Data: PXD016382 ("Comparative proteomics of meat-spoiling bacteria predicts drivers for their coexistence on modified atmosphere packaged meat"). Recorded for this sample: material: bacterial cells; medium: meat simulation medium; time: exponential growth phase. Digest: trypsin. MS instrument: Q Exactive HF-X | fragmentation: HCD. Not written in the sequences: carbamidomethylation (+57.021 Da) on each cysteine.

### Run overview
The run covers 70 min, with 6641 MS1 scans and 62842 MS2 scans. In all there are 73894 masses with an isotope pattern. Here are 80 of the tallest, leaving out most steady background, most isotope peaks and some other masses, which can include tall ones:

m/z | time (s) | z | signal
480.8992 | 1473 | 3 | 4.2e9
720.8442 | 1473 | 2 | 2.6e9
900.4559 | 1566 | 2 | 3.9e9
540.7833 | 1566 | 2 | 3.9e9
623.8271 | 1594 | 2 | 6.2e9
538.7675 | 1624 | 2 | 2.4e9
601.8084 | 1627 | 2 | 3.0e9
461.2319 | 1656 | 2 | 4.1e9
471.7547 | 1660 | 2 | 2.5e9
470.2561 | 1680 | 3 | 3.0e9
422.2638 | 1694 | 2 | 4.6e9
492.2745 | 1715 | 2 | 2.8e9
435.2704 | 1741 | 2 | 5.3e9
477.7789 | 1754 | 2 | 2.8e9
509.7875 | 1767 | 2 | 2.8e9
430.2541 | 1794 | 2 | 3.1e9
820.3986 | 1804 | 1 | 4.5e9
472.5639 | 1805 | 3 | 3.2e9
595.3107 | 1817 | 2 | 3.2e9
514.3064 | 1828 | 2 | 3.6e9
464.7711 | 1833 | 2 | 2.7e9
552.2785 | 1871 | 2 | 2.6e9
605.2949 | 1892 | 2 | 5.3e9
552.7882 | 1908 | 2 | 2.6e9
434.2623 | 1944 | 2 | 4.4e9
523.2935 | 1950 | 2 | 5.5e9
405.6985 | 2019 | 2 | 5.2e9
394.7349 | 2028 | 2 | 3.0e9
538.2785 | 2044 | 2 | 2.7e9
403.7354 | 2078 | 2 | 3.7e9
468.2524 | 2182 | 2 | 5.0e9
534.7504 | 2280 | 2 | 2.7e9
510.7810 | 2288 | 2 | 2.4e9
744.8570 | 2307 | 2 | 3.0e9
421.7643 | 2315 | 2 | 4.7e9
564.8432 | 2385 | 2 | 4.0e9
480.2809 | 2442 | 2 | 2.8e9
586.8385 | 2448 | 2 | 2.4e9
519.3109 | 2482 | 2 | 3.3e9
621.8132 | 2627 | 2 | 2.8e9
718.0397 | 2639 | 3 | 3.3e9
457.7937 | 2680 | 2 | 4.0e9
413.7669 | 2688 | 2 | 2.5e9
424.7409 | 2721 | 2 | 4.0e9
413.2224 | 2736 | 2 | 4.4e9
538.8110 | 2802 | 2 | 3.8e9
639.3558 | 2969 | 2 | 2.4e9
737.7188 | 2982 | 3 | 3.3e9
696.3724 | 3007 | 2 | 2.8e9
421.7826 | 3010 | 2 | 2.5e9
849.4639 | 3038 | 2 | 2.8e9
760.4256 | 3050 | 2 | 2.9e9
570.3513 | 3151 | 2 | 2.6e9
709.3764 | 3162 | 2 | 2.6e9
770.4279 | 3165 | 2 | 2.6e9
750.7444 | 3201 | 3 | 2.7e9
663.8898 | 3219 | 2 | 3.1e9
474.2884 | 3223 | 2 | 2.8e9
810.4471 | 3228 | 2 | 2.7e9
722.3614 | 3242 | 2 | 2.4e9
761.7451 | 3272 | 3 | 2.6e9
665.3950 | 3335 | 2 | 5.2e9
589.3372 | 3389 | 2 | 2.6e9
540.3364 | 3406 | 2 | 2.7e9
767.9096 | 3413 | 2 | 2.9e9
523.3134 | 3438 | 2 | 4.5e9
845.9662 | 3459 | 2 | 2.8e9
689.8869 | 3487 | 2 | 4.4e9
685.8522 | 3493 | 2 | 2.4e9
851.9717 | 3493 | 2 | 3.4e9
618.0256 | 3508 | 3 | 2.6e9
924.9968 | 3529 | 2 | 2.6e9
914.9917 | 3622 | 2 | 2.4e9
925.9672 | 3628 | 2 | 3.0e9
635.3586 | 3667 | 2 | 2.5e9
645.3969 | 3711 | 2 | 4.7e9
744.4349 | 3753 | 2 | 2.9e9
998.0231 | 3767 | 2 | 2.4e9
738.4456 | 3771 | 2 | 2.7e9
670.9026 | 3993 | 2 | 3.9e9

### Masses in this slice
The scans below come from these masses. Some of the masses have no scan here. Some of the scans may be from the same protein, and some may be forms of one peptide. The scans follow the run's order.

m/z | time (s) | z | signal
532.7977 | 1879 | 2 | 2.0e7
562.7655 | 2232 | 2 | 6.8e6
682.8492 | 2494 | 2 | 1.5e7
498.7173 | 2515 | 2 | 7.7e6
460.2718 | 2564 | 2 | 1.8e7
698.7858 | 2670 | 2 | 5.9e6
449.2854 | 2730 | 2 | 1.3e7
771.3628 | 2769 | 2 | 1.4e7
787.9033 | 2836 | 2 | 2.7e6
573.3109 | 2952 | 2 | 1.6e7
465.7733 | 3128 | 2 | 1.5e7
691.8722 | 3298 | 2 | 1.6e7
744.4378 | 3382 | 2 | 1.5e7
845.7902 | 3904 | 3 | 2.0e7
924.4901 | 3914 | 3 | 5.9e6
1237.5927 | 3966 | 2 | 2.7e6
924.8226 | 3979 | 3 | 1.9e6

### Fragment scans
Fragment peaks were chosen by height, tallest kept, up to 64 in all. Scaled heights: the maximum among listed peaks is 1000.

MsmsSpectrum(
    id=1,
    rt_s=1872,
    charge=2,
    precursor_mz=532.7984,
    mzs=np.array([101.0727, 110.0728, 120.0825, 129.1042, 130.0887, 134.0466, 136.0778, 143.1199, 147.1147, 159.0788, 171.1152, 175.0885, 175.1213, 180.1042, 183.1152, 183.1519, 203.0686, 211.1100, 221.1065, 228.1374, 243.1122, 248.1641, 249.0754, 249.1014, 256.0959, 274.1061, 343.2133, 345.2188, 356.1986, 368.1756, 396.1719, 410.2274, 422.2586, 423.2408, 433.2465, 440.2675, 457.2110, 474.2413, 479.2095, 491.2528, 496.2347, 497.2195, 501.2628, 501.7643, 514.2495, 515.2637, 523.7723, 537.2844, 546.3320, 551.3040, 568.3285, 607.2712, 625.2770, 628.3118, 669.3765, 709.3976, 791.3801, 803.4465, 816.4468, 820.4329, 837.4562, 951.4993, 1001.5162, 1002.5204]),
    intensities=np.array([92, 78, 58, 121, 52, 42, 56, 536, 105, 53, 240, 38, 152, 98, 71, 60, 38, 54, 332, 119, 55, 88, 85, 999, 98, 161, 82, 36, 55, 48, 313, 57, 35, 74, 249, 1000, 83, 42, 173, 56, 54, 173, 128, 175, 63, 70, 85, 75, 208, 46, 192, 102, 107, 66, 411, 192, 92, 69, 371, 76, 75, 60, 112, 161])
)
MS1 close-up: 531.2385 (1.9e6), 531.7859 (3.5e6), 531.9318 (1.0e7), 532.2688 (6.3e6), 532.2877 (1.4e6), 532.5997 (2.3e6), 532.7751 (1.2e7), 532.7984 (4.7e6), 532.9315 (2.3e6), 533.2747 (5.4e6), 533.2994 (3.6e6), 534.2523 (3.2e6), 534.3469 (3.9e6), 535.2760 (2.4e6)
Matched peaks:
* 147.1147 = y1 +K
* 248.1641 = y2 +T
* 433.2465 = y4 +GQ
* 546.3320 = y5 +I
* 709.3976 = y6 +Y
* 837.4562 = y7 +Q
* 951.4993 = y8 +N
* 228.1374 = b2 +LN
* 356.1986 = b3 +Q
* 129.1042 = y1-H2O
* 130.0887 = y1-NH3
* 820.4329 = y7-NH3
* 410.2274 = y7-H2O(2+)
* 211.1100 = b2-NH3
* 101.0727 = Imm-Q
* 136.0778 = Imm-Y
ID: LNQYIGQTK
Confidence in the match: high, 99%
Source protein: Holliday junction branch migration complex subunit RuvB (ruvB, A0AAW9JP92)

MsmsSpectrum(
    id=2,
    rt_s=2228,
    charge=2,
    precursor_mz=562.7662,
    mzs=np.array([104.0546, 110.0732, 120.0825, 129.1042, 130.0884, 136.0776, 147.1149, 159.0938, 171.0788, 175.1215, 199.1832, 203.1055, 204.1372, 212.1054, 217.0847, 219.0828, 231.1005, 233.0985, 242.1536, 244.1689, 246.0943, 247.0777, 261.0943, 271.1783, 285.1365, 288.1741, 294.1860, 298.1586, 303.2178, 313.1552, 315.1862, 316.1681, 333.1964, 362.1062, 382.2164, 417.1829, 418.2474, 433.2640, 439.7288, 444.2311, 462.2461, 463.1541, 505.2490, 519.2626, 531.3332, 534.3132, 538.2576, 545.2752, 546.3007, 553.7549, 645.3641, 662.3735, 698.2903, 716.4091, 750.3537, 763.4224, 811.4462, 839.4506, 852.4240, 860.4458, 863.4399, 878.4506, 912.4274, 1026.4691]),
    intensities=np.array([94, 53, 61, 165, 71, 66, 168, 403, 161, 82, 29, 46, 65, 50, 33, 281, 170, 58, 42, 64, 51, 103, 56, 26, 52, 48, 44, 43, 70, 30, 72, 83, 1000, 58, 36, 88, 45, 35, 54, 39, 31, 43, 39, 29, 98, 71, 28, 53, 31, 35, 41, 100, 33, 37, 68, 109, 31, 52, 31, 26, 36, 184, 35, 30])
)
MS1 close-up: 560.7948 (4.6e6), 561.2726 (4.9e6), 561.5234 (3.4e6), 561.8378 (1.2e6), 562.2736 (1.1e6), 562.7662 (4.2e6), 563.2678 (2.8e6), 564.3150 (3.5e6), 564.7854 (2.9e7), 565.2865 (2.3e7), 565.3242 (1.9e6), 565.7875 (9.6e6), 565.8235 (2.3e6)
Matched peaks:
* 147.1149 = y1 +K
* 303.2178 = y2 +R
* 418.2474 = y3 +D
* 531.3332 = y4 +L
* 662.3735 = y5 +M
* 763.4224 = y6 +T
* 382.2164 = y6(2+)
* 878.4506 = y7 +D
* 439.7288 = y7(2+)
* 505.2490 = y8(2+) +M
* 247.0777 = b2 +DM
* 362.1062 = b3 +D
* 463.1541 = b4 +T
* 129.1042 = y1-H2O
* 130.0884 = y1-NH3
* 860.4458 = y7-H2O
* 219.0828 = a2
* 553.7549 = prec-H2O(2+)
* 104.0546 = Imm-M
ID: DMDTMLDRK
Confidence in the match: high, 99%
Source protein: VOC family protein (RAK27_11025, A0AAW9K679)

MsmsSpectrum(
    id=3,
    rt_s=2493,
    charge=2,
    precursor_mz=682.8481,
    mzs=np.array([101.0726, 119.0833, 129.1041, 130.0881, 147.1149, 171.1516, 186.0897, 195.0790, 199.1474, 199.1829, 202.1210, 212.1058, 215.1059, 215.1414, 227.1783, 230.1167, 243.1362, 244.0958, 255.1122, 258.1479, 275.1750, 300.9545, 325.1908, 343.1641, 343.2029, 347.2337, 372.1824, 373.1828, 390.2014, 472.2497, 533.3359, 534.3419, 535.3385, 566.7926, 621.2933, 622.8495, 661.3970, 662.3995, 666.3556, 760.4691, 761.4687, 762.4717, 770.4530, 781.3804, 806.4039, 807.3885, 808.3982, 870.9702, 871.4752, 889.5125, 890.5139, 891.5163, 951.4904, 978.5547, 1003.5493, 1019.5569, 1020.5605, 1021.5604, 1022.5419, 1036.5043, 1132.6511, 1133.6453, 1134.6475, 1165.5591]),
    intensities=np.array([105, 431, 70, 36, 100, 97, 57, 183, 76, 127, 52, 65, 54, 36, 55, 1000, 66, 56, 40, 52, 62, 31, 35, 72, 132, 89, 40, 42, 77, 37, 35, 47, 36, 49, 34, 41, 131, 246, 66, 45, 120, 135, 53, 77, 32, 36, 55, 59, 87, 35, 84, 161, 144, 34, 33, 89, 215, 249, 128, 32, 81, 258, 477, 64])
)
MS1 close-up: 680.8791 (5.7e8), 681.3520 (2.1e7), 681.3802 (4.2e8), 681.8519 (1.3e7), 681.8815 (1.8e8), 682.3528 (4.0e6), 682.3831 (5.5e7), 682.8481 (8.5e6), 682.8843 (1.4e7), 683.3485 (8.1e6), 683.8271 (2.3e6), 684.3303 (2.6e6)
Matched peaks:
* 147.1149 = y1 +K
* 275.1750 = y2 +Q
* 390.2014 = y3 +D
* 666.3556 = y5 +YI
* 781.3804 = y6 +D
* 951.4904 = y8 +GL
* 215.1059 = b2 +VD
* 343.1641 = b3 +Q
* 129.1041 = y1-H2O
* 130.0881 = y1-NH3
* 258.1479 = y2-NH3
* 566.7926 = y10-H2O(2+)
* 101.0726 = Imm-Q
ID: VDQAGLDYIDQK
Confidence in the match: fairly high, 90%
Source protein: Holliday junction branch migration complex subunit RuvB (ruvB, A0AAW9JP92)

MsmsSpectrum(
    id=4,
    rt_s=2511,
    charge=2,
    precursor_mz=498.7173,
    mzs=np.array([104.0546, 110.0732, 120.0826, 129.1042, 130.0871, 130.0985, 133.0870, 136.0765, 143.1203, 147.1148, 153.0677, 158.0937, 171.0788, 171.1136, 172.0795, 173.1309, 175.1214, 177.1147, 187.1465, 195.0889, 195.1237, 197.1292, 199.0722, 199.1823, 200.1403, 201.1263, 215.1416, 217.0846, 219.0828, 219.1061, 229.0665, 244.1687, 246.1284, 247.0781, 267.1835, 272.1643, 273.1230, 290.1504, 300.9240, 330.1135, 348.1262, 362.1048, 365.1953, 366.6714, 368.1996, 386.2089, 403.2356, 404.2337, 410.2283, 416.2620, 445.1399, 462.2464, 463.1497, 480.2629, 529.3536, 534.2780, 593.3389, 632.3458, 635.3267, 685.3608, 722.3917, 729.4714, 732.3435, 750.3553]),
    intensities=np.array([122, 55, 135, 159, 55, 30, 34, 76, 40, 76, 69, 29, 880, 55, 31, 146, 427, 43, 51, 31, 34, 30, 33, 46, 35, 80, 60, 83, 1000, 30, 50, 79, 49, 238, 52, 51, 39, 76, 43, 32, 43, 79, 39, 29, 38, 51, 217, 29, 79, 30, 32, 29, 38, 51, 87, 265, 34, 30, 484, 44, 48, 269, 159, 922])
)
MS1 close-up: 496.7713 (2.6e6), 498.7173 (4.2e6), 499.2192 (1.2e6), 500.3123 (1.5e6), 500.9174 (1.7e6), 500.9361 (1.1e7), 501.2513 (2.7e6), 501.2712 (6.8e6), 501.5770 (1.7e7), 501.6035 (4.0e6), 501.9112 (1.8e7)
Relative to scan 2, the neutral mass is about 128.10 Da lighter. The peaks in common include that scan's b2 and b3. Shifted by that mass: that scan's y2 to 175.1214 (y1 here), y3 to 290.1504 (y2 here), y4 to 403.2356 (y3 here), y5 to 534.2780 (y4 here), y6 to 635.3267 (y5 here).
Matched peaks:
* 175.1214 = y1 +R
* 290.1504 = y2 +D
* 403.2356 = y3 +L
* 534.2780 = y4 +M
* 635.3267 = y5 +T
* 750.3553 = y6 +D
* 247.0781 = b2 +DM
* 362.1048 = b3 +D
* 158.0937 = y1-NH3
* 273.1230 = y2-NH3
* 386.2089 = y3-NH3
* 732.3435 = y6-H2O
* 229.0665 = b2-H2O
* 445.1399 = b4-H2O
* 219.0828 = a2
* 199.0722 = int(DT-H2O)
* 217.0846 = int(DT)
* 330.1135 = int(MDT-H2O)
* 348.1262 = int(MDT)
* 104.0546 = Imm-M
ID: DMDTMLDR
Confidence in the match: high, 99%
Source protein: VOC family protein (RAK27_11025, A0AAW9K679)

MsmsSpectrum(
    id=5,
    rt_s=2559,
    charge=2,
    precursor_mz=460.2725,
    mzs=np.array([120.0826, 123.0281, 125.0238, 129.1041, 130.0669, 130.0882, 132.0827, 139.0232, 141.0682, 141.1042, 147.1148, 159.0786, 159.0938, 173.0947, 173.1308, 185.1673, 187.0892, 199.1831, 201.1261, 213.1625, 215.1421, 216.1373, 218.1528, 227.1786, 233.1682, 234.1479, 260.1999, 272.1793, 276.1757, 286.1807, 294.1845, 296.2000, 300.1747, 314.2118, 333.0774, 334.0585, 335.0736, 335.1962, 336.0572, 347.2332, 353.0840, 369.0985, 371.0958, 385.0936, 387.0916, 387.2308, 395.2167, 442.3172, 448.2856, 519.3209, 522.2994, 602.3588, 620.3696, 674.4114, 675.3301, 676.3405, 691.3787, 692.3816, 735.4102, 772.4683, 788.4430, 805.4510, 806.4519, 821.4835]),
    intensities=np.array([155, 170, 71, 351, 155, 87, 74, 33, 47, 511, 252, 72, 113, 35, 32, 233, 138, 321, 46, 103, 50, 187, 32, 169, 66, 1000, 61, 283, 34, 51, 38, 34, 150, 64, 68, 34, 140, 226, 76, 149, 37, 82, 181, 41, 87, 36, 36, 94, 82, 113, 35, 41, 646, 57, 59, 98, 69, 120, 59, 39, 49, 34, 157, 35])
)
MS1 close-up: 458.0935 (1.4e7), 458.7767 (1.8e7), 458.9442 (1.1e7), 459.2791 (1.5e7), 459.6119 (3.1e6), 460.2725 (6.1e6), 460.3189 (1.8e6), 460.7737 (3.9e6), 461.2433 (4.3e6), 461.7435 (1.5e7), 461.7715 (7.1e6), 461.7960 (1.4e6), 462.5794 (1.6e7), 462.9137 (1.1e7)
Matched peaks:
* 147.1148 = y1 +K
* 234.1479 = y2 +S
* 335.1962 = y3 +T
* 448.2856 = y4 +I
* 519.3209 = y5 +A
* 620.3696 = y6 +T
* 806.4519 = y7 +W
* 300.1747 = b2 +LW
* 129.1041 = y1-H2O
* 130.0882 = y1-NH3
* 216.1373 = y2-H2O
* 602.3588 = y6-H2O
* 788.4430 = y7-H2O
* 395.2167 = y7-NH3(2+)
* 272.1793 = a2
* 173.0947 = int(TA)
* 215.1421 = int(IT)
* 286.1807 = int(TAI)
* 387.2308 = int(TAIT)
* 159.0938 = Imm-W
ID: LWTAITSK
Confidence in the match: high, 99%
Source protein: VOC family protein (RAK27_11025, A0AAW9K679)

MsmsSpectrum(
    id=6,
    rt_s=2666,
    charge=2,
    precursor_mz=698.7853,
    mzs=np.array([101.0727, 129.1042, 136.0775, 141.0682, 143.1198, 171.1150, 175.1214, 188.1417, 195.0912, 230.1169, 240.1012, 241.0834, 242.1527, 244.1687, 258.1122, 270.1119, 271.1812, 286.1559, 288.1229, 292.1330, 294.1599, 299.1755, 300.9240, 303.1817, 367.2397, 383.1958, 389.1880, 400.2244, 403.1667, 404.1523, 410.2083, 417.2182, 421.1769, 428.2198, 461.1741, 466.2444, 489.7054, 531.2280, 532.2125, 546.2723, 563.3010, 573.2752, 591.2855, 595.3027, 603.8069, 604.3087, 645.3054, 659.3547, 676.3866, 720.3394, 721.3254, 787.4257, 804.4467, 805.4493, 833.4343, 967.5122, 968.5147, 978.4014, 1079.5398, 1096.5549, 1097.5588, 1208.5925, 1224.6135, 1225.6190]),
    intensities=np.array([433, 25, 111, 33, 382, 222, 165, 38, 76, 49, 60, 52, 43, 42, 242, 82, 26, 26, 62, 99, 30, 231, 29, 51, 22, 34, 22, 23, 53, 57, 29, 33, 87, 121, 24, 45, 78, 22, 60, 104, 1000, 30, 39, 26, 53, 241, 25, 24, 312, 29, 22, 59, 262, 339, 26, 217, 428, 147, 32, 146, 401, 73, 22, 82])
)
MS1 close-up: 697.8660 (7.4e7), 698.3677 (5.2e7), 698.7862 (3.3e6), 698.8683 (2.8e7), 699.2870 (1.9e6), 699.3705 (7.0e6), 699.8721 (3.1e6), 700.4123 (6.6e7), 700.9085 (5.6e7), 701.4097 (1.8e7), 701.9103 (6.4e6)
Matched peaks:
* 175.1214 = y1 +R
* 978.4014 = y8
* 489.7054 = y8(2+)
* 288.1229 = b3 +GTE
* 461.1741 = y4-NH3
* 141.0682 = b2-H2O
* 270.1119 = b3-H2O
ID: GTEMPCGWMGDR
Confidence in the match: fairly high, 90%
Source protein: VOC family protein (RAK27_11025, A0AAW9K679)

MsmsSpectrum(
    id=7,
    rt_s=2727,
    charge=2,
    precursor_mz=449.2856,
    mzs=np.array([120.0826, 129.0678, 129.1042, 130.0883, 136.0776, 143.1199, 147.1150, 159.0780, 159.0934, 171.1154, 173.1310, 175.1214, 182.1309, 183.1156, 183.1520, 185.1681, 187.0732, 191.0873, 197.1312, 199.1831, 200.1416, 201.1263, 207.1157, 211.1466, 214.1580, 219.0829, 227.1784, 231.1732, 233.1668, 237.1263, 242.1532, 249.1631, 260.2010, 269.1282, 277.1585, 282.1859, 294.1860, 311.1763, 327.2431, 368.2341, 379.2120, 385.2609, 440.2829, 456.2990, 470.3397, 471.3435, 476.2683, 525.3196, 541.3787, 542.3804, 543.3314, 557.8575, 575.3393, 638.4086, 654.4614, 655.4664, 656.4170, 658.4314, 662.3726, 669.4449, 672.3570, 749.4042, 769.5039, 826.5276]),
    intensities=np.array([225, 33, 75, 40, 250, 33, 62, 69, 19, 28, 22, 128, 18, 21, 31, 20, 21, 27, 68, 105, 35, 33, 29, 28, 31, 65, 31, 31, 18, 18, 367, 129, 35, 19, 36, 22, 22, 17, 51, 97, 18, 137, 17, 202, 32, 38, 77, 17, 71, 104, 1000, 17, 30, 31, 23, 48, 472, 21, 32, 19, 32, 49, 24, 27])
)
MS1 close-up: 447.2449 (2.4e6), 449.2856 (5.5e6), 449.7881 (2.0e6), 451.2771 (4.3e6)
Matched peaks:
* 175.1214 = y1 +R
* 385.2609 = y3 +PL
* 456.2990 = y4 +A
* 543.3314 = y5 +S
* 656.4170 = y6 +L
* 769.5039 = y7 +L
* 826.5276 = y8 +G
* 129.0678 = b2 +AG
* 242.1532 = b3 +L
* 368.2341 = y3-NH3
* 525.3196 = y5-H2O
* 638.4086 = y6-H2O
* 214.1580 = a3
* 440.2829 = prec-H2O(2+)
* 143.1199 = int(GL-CO)
* 159.0780 = int(SA)
* 171.1154 = int(GL)
* 173.1310 = int(LS-CO)
* 183.1156 = int(LS-H2O)
* 183.1520 = int(PL-CO)
* 199.1831 = int(LL-CO)
* 201.1263 = int(LS)
* 211.1466 = int(PL)
* 227.1784 = int(LL)
* 282.1859 = int(APL)
ID: AGLLSAPLR
Confidence in the match: high, 99%
Source protein: Holliday junction branch migration complex subunit RuvB (ruvB, A0AAW9JP92)

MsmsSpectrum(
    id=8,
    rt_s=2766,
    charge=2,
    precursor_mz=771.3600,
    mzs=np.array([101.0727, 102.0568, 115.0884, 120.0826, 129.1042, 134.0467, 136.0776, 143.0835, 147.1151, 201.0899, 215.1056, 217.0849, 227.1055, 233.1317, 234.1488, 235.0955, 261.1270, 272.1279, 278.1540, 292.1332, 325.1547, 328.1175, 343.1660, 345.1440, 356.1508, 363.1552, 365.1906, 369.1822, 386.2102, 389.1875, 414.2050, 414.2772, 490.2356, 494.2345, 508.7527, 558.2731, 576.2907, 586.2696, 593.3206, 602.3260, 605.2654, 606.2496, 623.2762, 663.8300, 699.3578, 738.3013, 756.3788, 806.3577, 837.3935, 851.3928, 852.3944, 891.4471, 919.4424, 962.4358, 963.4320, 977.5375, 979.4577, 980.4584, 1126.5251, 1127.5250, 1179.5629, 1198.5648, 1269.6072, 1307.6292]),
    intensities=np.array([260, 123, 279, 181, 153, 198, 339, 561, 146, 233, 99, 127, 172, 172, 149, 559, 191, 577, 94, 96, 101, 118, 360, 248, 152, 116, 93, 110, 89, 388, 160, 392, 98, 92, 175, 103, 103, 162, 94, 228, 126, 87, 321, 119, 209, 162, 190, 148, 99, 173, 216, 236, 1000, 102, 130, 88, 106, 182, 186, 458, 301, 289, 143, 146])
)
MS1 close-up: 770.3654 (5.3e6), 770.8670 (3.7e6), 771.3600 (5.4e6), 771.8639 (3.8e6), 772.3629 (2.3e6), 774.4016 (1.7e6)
Matched peaks:
* 134.0467 = y1 +D
* 235.0955 = y2 +T
* 363.1552 = y3 +Q
* 623.2762 = y5 +PY
* 586.2696 = b5
* 699.3578 = b6 +L
* 756.3788 = b7 +G
* 919.4424 = b8 +Y
* 508.7527 = b9(2+) +P
* 1179.5629 = b10 +Y
* 1307.6292 = b11 +Q
* 217.0849 = y2-H2O
* 345.1440 = y3-H2O
* 605.2654 = y5-H2O
* 606.2496 = y5-NH3
* 558.2731 = a5
* 891.4471 = a8
* 389.1875 = int(PYQ)
* 490.2356 = int(PYQT)
* 101.0727 = Imm-Q
* 136.0776 = Imm-Y
ID: LGYDHLGYPYQTD
Confidence in the match: high, 99%
Source protein: Holliday junction branch migration complex subunit RuvB (ruvB, A0AAW9JP92)
Probable second peptide in the scan: AAEAAFQLDEEMSK (2+), giving b2 143.0835, y1 147.1151, y2 234.1488, b3 272.1279, b4 343.1660, y3 365.1906, b5 414.2050, y4 494.2345, y7 851.3928, y8 979.4577, y9 1126.5251

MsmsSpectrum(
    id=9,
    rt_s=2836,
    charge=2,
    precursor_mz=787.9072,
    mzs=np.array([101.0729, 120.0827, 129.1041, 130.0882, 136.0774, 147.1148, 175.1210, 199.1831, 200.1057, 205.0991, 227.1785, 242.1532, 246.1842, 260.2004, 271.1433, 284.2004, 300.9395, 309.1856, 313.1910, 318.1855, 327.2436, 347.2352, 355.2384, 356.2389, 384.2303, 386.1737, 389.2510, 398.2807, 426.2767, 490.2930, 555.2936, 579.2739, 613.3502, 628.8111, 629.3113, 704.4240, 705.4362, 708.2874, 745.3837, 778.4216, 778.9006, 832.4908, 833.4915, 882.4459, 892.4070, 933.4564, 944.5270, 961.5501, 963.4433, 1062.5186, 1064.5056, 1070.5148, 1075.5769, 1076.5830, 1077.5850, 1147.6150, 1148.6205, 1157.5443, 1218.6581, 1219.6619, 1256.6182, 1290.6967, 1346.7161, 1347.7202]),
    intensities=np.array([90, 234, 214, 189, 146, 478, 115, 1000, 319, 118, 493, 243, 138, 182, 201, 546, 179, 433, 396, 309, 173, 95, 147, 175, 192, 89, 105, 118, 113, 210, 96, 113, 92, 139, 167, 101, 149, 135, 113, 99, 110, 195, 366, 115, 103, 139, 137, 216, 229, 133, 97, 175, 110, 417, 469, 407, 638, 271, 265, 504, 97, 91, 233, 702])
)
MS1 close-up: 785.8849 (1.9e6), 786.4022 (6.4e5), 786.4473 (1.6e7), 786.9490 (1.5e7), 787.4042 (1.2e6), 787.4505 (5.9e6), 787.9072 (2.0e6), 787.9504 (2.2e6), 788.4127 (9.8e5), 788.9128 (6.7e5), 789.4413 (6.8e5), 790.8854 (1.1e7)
Matched peaks:
* 147.1148 = y1 +K
* 246.1842 = y2 +V
* 347.2352 = y3 +T
* 933.4564 = y7
* 1070.5148 = y8 +H
* 1157.5443 = y9 +S
* 579.2739 = y9(2+)
* 1256.6182 = y10 +V
* 628.8111 = y10(2+)
* 205.0991 = b2 +FG
* 318.1855 = b3 +I
* 1064.5056 = b9
* 129.1041 = y1-H2O
* 130.0882 = y1-NH3
* 120.0827 = Imm-F
* 136.0774 = Imm-Y
* 629.3113 = y10(2+) 13C
ID: FGIVSHMEYYTVK selected as M+1
Confidence in the match: high, 99%
Source protein: Holliday junction branch migration complex subunit RuvB (ruvB, A0AAW9JP92)

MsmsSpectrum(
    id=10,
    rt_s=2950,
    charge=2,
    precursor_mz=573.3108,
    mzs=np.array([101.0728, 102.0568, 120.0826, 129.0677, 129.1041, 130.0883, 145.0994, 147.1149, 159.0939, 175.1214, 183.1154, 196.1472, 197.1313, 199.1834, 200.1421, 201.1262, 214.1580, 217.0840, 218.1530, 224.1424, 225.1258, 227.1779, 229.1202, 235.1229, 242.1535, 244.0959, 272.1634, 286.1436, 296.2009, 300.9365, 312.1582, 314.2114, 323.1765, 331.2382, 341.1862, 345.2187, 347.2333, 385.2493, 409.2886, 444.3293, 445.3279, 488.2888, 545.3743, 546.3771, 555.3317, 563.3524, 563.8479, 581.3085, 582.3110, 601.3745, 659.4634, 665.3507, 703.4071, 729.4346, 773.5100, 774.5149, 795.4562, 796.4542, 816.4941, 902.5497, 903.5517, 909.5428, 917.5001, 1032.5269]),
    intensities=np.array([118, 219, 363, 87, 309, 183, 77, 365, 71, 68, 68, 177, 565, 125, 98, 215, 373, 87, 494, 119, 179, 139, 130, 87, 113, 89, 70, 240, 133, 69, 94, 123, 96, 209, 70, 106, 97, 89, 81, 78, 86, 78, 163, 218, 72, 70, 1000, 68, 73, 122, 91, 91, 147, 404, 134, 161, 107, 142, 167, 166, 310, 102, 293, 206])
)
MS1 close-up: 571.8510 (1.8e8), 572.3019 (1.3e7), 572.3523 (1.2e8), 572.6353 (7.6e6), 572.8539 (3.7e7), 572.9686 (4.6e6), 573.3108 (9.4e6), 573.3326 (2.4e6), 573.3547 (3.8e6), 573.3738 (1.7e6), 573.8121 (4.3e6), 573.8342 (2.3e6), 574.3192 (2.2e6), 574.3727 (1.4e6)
Matched peaks:
* 175.1214 = y1 +R
* 488.2888 = y4 +EIA
* 601.3745 = y5 +L
* 729.4346 = y7 +GA
* 917.5001 = y9 +GM
* 1032.5269 = y10 +D
* 229.1202 = b2 +ID
* 286.1436 = b3 +G
* 201.1262 = a2
* 102.0568 = Imm-E
ID: IDGMGALEIAR
Confidence in the match: high, 99%
Source protein: Holliday junction branch migration complex subunit RuvB (ruvB, A0AAW9JP92)

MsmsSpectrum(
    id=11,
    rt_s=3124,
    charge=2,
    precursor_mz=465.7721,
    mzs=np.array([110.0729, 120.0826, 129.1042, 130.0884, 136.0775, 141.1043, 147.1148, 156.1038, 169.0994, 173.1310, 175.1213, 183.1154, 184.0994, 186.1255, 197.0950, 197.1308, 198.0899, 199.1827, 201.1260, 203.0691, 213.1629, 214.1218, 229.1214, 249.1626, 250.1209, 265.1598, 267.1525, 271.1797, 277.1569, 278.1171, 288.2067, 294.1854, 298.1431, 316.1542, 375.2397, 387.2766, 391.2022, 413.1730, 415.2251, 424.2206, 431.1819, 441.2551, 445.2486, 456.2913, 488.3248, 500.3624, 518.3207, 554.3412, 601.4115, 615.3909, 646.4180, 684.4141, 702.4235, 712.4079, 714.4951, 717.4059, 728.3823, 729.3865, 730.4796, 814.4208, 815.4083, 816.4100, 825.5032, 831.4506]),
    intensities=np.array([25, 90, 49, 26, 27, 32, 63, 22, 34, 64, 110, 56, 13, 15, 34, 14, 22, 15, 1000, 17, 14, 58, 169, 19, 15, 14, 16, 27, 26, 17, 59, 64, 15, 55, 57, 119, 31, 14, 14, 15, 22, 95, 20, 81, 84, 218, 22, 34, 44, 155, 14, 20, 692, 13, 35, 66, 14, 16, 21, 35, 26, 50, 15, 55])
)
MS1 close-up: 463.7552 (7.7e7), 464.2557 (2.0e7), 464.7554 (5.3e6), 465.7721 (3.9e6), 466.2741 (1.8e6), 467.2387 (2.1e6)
Matched peaks:
* 175.1213 = y1 +R
* 288.2067 = y2 +L
* 387.2766 = y3 +V
* 500.3624 = y4 +I
* 615.3909 = y5 +D
* 702.4235 = y6 +S
* 229.1214 = b2 +DL
* 316.1542 = b3 +S
* 431.1819 = b4 +D
* 271.1797 = y2-NH3
* 684.4141 = y6-H2O
* 298.1431 = b3-H2O
* 413.1730 = b4-H2O
* 201.1260 = a2
* 203.0691 = int(SD)
* 213.1629 = int(IV)
* 415.2251 = int(SDIV)
ID: DLSDIVLR
Confidence in the match: high, 99%
Source protein: Holliday junction branch migration complex subunit RuvB (ruvB, A0AAW9JP92)

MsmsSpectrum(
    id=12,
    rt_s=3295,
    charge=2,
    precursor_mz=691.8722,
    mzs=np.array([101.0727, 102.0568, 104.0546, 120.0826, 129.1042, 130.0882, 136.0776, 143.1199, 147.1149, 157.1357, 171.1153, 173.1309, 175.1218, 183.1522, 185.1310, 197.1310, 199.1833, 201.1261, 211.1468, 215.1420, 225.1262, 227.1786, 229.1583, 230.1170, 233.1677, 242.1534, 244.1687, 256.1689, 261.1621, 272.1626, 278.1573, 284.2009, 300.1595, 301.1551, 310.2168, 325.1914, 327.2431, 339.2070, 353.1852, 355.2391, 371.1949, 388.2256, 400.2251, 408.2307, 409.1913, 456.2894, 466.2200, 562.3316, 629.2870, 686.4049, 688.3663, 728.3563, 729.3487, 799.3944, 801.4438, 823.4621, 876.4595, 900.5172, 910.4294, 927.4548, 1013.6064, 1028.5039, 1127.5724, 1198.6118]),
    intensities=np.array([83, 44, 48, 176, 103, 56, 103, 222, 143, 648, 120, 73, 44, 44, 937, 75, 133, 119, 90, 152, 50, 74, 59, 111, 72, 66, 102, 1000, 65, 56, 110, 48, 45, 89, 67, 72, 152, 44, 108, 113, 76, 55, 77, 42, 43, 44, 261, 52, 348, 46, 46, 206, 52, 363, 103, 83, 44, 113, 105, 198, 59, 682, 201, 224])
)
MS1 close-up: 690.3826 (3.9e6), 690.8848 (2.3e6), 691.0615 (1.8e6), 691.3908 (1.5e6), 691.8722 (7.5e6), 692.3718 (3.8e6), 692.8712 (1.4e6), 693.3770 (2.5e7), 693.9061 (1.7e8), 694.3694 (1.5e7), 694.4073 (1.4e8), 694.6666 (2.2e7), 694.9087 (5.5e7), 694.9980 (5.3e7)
Matched peaks:
* 147.1149 = y1 +K
* 278.1573 = y2 +M
* 466.2200 = y4 +GM
* 629.2870 = y5 +Y
* 728.3563 = y6 +V
* 799.3944 = y7 +A
* 927.4548 = y8 +Q
* 1028.5039 = y9 +T
* 1127.5724 = y10 +V
* 1198.6118 = y11 +A
* 185.1310 = b2 +AL
* 256.1689 = b3 +A
* 355.2391 = b4 +V
* 456.2894 = b5 +T
* 129.1042 = y1-H2O
* 130.0882 = y1-NH3
* 910.4294 = y8-NH3
* 157.1357 = a2
* 327.2431 = a4
* 143.1199 = int(AV-CO)
* 171.1153 = int(AV)
* 173.1309 = int(VT-CO)
* 201.1261 = int(VT)
* 230.1170 = int(TQ)
* 272.1626 = int(AVT)
* 284.2009 = int(LAV)
* 301.1551 = int(TQA)
* 400.2251 = int(AVTQ)
* 101.0727 = Imm-Q
* 104.0546 = Imm-M
* 136.0776 = Imm-Y
ID: ALAVTQAVYGMMK
Confidence in the match: high, 99%
Source protein: VOC family protein (RAK27_11025, A0AAW9K679)

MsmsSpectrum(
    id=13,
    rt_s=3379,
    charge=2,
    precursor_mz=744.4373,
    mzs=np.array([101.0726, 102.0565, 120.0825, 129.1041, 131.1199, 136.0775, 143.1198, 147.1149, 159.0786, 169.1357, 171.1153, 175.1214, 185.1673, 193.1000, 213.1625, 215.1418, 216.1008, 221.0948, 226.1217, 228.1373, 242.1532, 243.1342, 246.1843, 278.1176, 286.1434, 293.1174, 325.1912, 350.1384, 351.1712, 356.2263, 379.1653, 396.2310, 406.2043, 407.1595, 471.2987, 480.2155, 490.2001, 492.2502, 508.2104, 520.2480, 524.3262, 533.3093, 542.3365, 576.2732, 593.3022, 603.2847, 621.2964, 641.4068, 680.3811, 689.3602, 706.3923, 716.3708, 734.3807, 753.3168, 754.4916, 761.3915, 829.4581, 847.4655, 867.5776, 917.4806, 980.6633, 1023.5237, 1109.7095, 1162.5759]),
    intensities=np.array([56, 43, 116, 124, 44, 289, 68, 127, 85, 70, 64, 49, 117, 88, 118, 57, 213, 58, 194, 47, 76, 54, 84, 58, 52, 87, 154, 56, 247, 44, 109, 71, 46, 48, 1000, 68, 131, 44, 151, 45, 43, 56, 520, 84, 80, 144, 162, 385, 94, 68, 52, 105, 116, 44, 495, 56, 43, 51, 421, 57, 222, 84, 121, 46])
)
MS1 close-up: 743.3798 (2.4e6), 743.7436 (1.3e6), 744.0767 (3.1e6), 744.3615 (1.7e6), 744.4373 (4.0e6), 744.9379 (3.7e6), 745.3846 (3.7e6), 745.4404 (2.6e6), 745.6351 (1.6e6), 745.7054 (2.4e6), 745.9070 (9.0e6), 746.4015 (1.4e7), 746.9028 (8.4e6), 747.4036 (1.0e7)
Matched peaks:
* 147.1149 = y1 +K
* 246.1843 = y2 +V
* 471.2987 = y4 +PQ
* 542.3365 = y5 +A
* 641.4068 = y6 +V
* 754.4916 = y7 +L
* 867.5776 = y8 +L
* 980.6633 = y9 +L
* 1109.7095 = y10 +E
* 159.0786 = b2 +TG
* 216.1008 = b3 +G
* 379.1653 = b4 +Y
* 508.2104 = b5 +E
* 621.2964 = b6 +L
* 734.3807 = b7 +L
* 847.4655 = b8 +L
* 129.1041 = y1-H2O
* 490.2001 = b5-H2O
* 603.2847 = b6-H2O
* 716.3708 = b7-H2O
* 829.4581 = b8-H2O
* 351.1712 = a4
* 480.2155 = a5
* 593.3022 = a6
* 143.1198 = int(VA-CO)
* 171.1153 = int(VA)
* 185.1673 = int(LV-CO)
* 193.1000 = int(GY-CO)
* 213.1625 = int(LV)
* 221.0948 = int(GY)
* 226.1217 = int(PQ)
* 228.1373 = int(QV)
* 278.1176 = int(GGY)
* 293.1174 = int(YE)
* 325.1912 = int(PQV)
* 350.1384 = int(GYE)
* 396.2310 = int(VAPQ)
* 406.2043 = int(YEL)
* 407.1595 = int(GGYE)
* 101.0726 = Imm-Q
* 102.0565 = Imm-E
* 136.0775 = Imm-Y
ID: TGGYELLLVAPQVK
Confidence in the match: high, 99%
Source protein: PTS sugar transporter subunit IIB (RAK27_02195, A0AAW9K577)

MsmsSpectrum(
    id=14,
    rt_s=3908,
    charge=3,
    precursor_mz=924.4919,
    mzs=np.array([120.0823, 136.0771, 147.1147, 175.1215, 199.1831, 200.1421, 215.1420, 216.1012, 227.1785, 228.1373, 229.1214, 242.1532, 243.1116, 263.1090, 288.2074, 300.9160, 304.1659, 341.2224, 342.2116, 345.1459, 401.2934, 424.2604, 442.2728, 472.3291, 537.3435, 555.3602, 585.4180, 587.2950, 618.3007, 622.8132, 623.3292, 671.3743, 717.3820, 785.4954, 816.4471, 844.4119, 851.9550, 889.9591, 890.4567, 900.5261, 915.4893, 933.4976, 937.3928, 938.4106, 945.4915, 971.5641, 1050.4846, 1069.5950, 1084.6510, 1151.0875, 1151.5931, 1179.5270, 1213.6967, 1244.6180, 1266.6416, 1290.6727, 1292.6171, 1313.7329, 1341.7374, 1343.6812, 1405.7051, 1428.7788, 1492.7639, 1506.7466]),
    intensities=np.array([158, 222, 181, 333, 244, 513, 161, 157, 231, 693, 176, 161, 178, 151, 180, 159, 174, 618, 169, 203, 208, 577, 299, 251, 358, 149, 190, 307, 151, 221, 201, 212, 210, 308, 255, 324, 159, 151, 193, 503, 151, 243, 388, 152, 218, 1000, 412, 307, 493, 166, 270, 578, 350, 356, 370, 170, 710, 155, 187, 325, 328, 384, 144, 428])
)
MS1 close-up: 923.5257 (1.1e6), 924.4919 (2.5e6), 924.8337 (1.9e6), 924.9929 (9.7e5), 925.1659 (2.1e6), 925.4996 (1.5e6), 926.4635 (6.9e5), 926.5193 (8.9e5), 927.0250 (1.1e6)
Matched peaks:
* 175.1215 = y1 +R
* 288.2074 = y2 +L
* 401.2934 = y3 +L
* 472.3291 = y4 +A
* 585.4180 = y5 +L
* 785.4954 = y7 +EA
* 900.5261 = y8 +D
* 971.5641 = y9 +A
* 1084.6510 = y10 +I
* 1213.6967 = y11 +E
* 1341.7374 = y12 +Q
* 671.3743 = y12(2+)
* 1428.7788 = y13 +S
* 717.3820 = b6
* 816.4471 = b7 +V
* 945.4915 = b8 +E
* 587.2950 = b11(2+) +GNG
* 1244.6180 = b12 +A
* 622.8132 = b12(2+)
* 1343.6812 = b13 +V
* 844.4119 = b16(2+) +SQE
* 1290.6727 = b25-NH3(2+)
* 243.1116 = int(NGA)
* 345.1459 = int(SQE)
* 120.0823 = Imm-F
ID: VRDFAQVEGNGAVSQEIADEALALLR
Confidence in the match: high, 99%
Source protein: Holliday junction branch migration complex subunit RuvB (ruvB, A0AAW9JP92)
Probable second peptide in the scan: NLLTILEICNEMVER (2+), giving b2 228.1373, y2 304.1659, b3 341.2224, b4 442.2728, b5 555.3602, y7 937.3928, y8 1050.4846, y9 1179.5270, y10 1292.6171, y11 1405.7051, y12 1506.7466

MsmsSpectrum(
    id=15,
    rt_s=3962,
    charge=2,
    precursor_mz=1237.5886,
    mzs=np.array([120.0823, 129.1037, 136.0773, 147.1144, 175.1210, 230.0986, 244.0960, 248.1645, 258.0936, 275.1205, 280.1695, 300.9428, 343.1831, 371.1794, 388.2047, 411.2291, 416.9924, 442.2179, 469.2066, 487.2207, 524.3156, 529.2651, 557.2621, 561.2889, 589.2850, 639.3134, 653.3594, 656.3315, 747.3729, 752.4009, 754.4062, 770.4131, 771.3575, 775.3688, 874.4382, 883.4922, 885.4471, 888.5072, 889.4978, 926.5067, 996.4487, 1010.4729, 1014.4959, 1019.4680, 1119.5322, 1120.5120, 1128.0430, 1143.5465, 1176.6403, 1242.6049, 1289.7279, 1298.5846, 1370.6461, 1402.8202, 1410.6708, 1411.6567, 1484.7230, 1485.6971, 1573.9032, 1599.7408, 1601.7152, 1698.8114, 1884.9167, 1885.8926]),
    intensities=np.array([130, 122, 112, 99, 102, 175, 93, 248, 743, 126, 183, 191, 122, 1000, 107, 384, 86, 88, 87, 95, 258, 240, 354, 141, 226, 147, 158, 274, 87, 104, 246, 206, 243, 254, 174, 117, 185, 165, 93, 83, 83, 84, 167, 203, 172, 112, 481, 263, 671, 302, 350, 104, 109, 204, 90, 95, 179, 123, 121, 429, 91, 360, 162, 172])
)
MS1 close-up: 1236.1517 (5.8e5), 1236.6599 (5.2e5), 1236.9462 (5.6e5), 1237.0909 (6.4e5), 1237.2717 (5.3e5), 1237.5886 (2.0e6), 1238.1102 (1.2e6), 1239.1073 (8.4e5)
Matched peaks:
* 147.1144 = y1 +K
* 248.1645 = y2 +T
* 411.2291 = y3 +Y
* 524.3156 = y4 +L
* 653.3594 = y5 +E
* 754.4062 = y6 +T
* 885.4471 = y7 +M
* 1014.4959 = y8 +E
* 1143.5465 = y9 +E
* 1242.6049 = y10 +V
* 1484.7230 = y12 +NQ
* 1599.7408 = y13 +D
* 1698.8114 = y14 +V
* 1128.0430 = y18(2+)
* 589.2850 = b5
* 775.3688 = b6 +W
* 874.4382 = b7 +V
* 129.1037 = y1-H2O
* 1119.5322 = y18-NH3(2+)
* 561.2889 = a5
* 747.3729 = a6
* 371.1794 = int(PCL)
* 442.2179 = int(APCL)
* 557.2621 = int(PCLW)
* 656.3315 = int(PCLWV)
* 771.3575 = int(PCLWVD)
* 120.0823 = Imm-F
* 136.0773 = Imm-Y
ID: FAPCLWVDNQVEEMTELYTK selected as M+1
Confidence in the match: high, 99%
Source protein: VOC family protein (RAK27_11025, A0AAW9K679)

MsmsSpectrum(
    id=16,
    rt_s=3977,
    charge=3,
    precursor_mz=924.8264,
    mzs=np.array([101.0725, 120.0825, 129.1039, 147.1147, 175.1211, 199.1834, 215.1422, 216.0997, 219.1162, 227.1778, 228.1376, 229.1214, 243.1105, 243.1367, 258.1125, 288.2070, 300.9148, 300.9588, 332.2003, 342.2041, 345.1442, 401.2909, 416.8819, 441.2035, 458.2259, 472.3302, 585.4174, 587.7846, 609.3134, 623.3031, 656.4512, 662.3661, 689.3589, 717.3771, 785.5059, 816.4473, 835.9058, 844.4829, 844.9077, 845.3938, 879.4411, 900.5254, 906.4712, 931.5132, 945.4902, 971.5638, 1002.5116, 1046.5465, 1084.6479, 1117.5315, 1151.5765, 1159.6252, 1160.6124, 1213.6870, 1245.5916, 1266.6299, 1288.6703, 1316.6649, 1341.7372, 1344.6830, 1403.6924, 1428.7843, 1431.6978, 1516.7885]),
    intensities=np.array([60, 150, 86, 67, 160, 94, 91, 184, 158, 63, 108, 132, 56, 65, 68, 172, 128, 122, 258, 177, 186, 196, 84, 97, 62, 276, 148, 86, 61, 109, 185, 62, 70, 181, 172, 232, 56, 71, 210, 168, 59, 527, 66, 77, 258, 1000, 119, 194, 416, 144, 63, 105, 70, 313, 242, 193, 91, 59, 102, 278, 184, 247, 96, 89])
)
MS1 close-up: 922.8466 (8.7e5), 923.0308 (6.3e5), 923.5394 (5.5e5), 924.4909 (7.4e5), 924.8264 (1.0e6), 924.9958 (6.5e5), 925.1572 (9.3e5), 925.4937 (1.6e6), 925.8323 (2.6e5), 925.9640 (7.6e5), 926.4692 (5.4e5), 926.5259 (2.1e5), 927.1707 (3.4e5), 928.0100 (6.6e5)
Compared with scan 14, the neutral mass is about 1.00 Da heavier. Shared peaks include scan 14's y3, y4, y5, y8, y9, y10, y11 and y13. Shifted by that mass, divided by the ion's charge: scan 14's b11(2+) to 587.7846, b12(2+) to 623.3031, b13 to 1344.6830, b16(2+) to 844.9077.
Matched peaks:
* 175.1211 = y1 +R
* 288.2070 = y2 +L
* 401.2909 = y3 +L
* 472.3302 = y4 +A
* 585.4174 = y5 +L
* 656.4512 = y6 +A
* 900.5254 = y8 +DE
* 971.5638 = y9 +A
* 1084.6479 = y10 +I
* 1213.6870 = y11 +E
* 1428.7843 = y13 +SQ
* 717.3771 = b6
* 816.4473 = b7 +V
* 945.4902 = b8 +E
* 1002.5116 = b9 +G
* 1117.5315 = b10 +N(deam)
* 587.7846 = b11(2+) +G
* 1245.5916 = b12 +A
* 623.3031 = b12(2+)
* 1344.6830 = b13 +V
* 1431.6978 = b14 +S
* 844.9077 = b16(2+) +QE
* 835.9058 = b16-H2O(2+)
* 199.1834 = int(LL-CO)
* 215.1422 = int(EI-CO)
* 216.0997 = int(SQ)
* 219.1162 = int(FA)
* 227.1778 = int(LL)
* 228.1376 = int(QV)
* 229.1214 = int(VE)
* 243.1367 = int(EI)
* 258.1125 = int(QE)
* 345.1442 = int(SQE)
* 101.0725 = Imm-Q
* 120.0825 = Imm-F
ID: VRDFAQVEGN(deam)GAVSQEIADEALALLR
Confidence in the match: high, 98%
Source protein: Holliday junction branch migration complex subunit RuvB (ruvB, A0AAW9JP92)

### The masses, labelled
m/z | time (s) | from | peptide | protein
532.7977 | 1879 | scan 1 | LNQYIGQTK | ruvB
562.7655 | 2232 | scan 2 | DMDTMLDRK | VOC family protein (A0AAW9K679)
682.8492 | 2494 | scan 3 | VDQAGLDYIDQK | ruvB
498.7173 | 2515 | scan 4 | DMDTMLDR | VOC family protein (A0AAW9K679)
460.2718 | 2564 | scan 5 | LWTAITSK | VOC family protein (A0AAW9K679)
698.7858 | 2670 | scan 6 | GTEMPCGWMGDR | VOC family protein (A0AAW9K679)
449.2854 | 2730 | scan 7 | AGLLSAPLR | ruvB
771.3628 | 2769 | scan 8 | LGYDHLGYPYQTD | ruvB
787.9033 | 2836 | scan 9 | FGIVSHMEYYTVK selected as M+1 | ruvB
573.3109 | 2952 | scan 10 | IDGMGALEIAR | ruvB
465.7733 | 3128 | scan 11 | DLSDIVLR | ruvB
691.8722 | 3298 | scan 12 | ALAVTQAVYGMMK | VOC family protein (A0AAW9K679)
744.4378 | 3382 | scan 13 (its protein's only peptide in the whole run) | TGGYELLLVAPQVK | PTS sugar transporter subunit IIB (A0AAW9K577) (rests on one peptide)
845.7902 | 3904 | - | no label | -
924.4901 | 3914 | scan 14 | VRDFAQVEGNGAVSQEIADEALALLR | ruvB
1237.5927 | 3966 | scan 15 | FAPCLWVDNQVEEMTELYTK selected as M+1 | VOC family protein (A0AAW9K679)
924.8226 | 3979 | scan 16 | VRDFAQVEGN(deam)GAVSQEIADEALALLR | ruvB

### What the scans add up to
- Scans 1, 3, 7, 8, 9, 10, 11, 14 and 16: 8 peptides of Holliday junction branch migration complex subunit RuvB (ruvB, A0AAW9JP92). These scans cover residues 29-37, 165-173, 176-196, 205-215, 231-268 and 324-336 of its 336 residues.
- Scans 2, 4, 5, 6, 12 and 15: 6 peptides of VOC family protein (RAK27_11025, A0AAW9K679). These scans cover residues 5-24, 222-241, 252-260 and 265-277 of its 290 residues.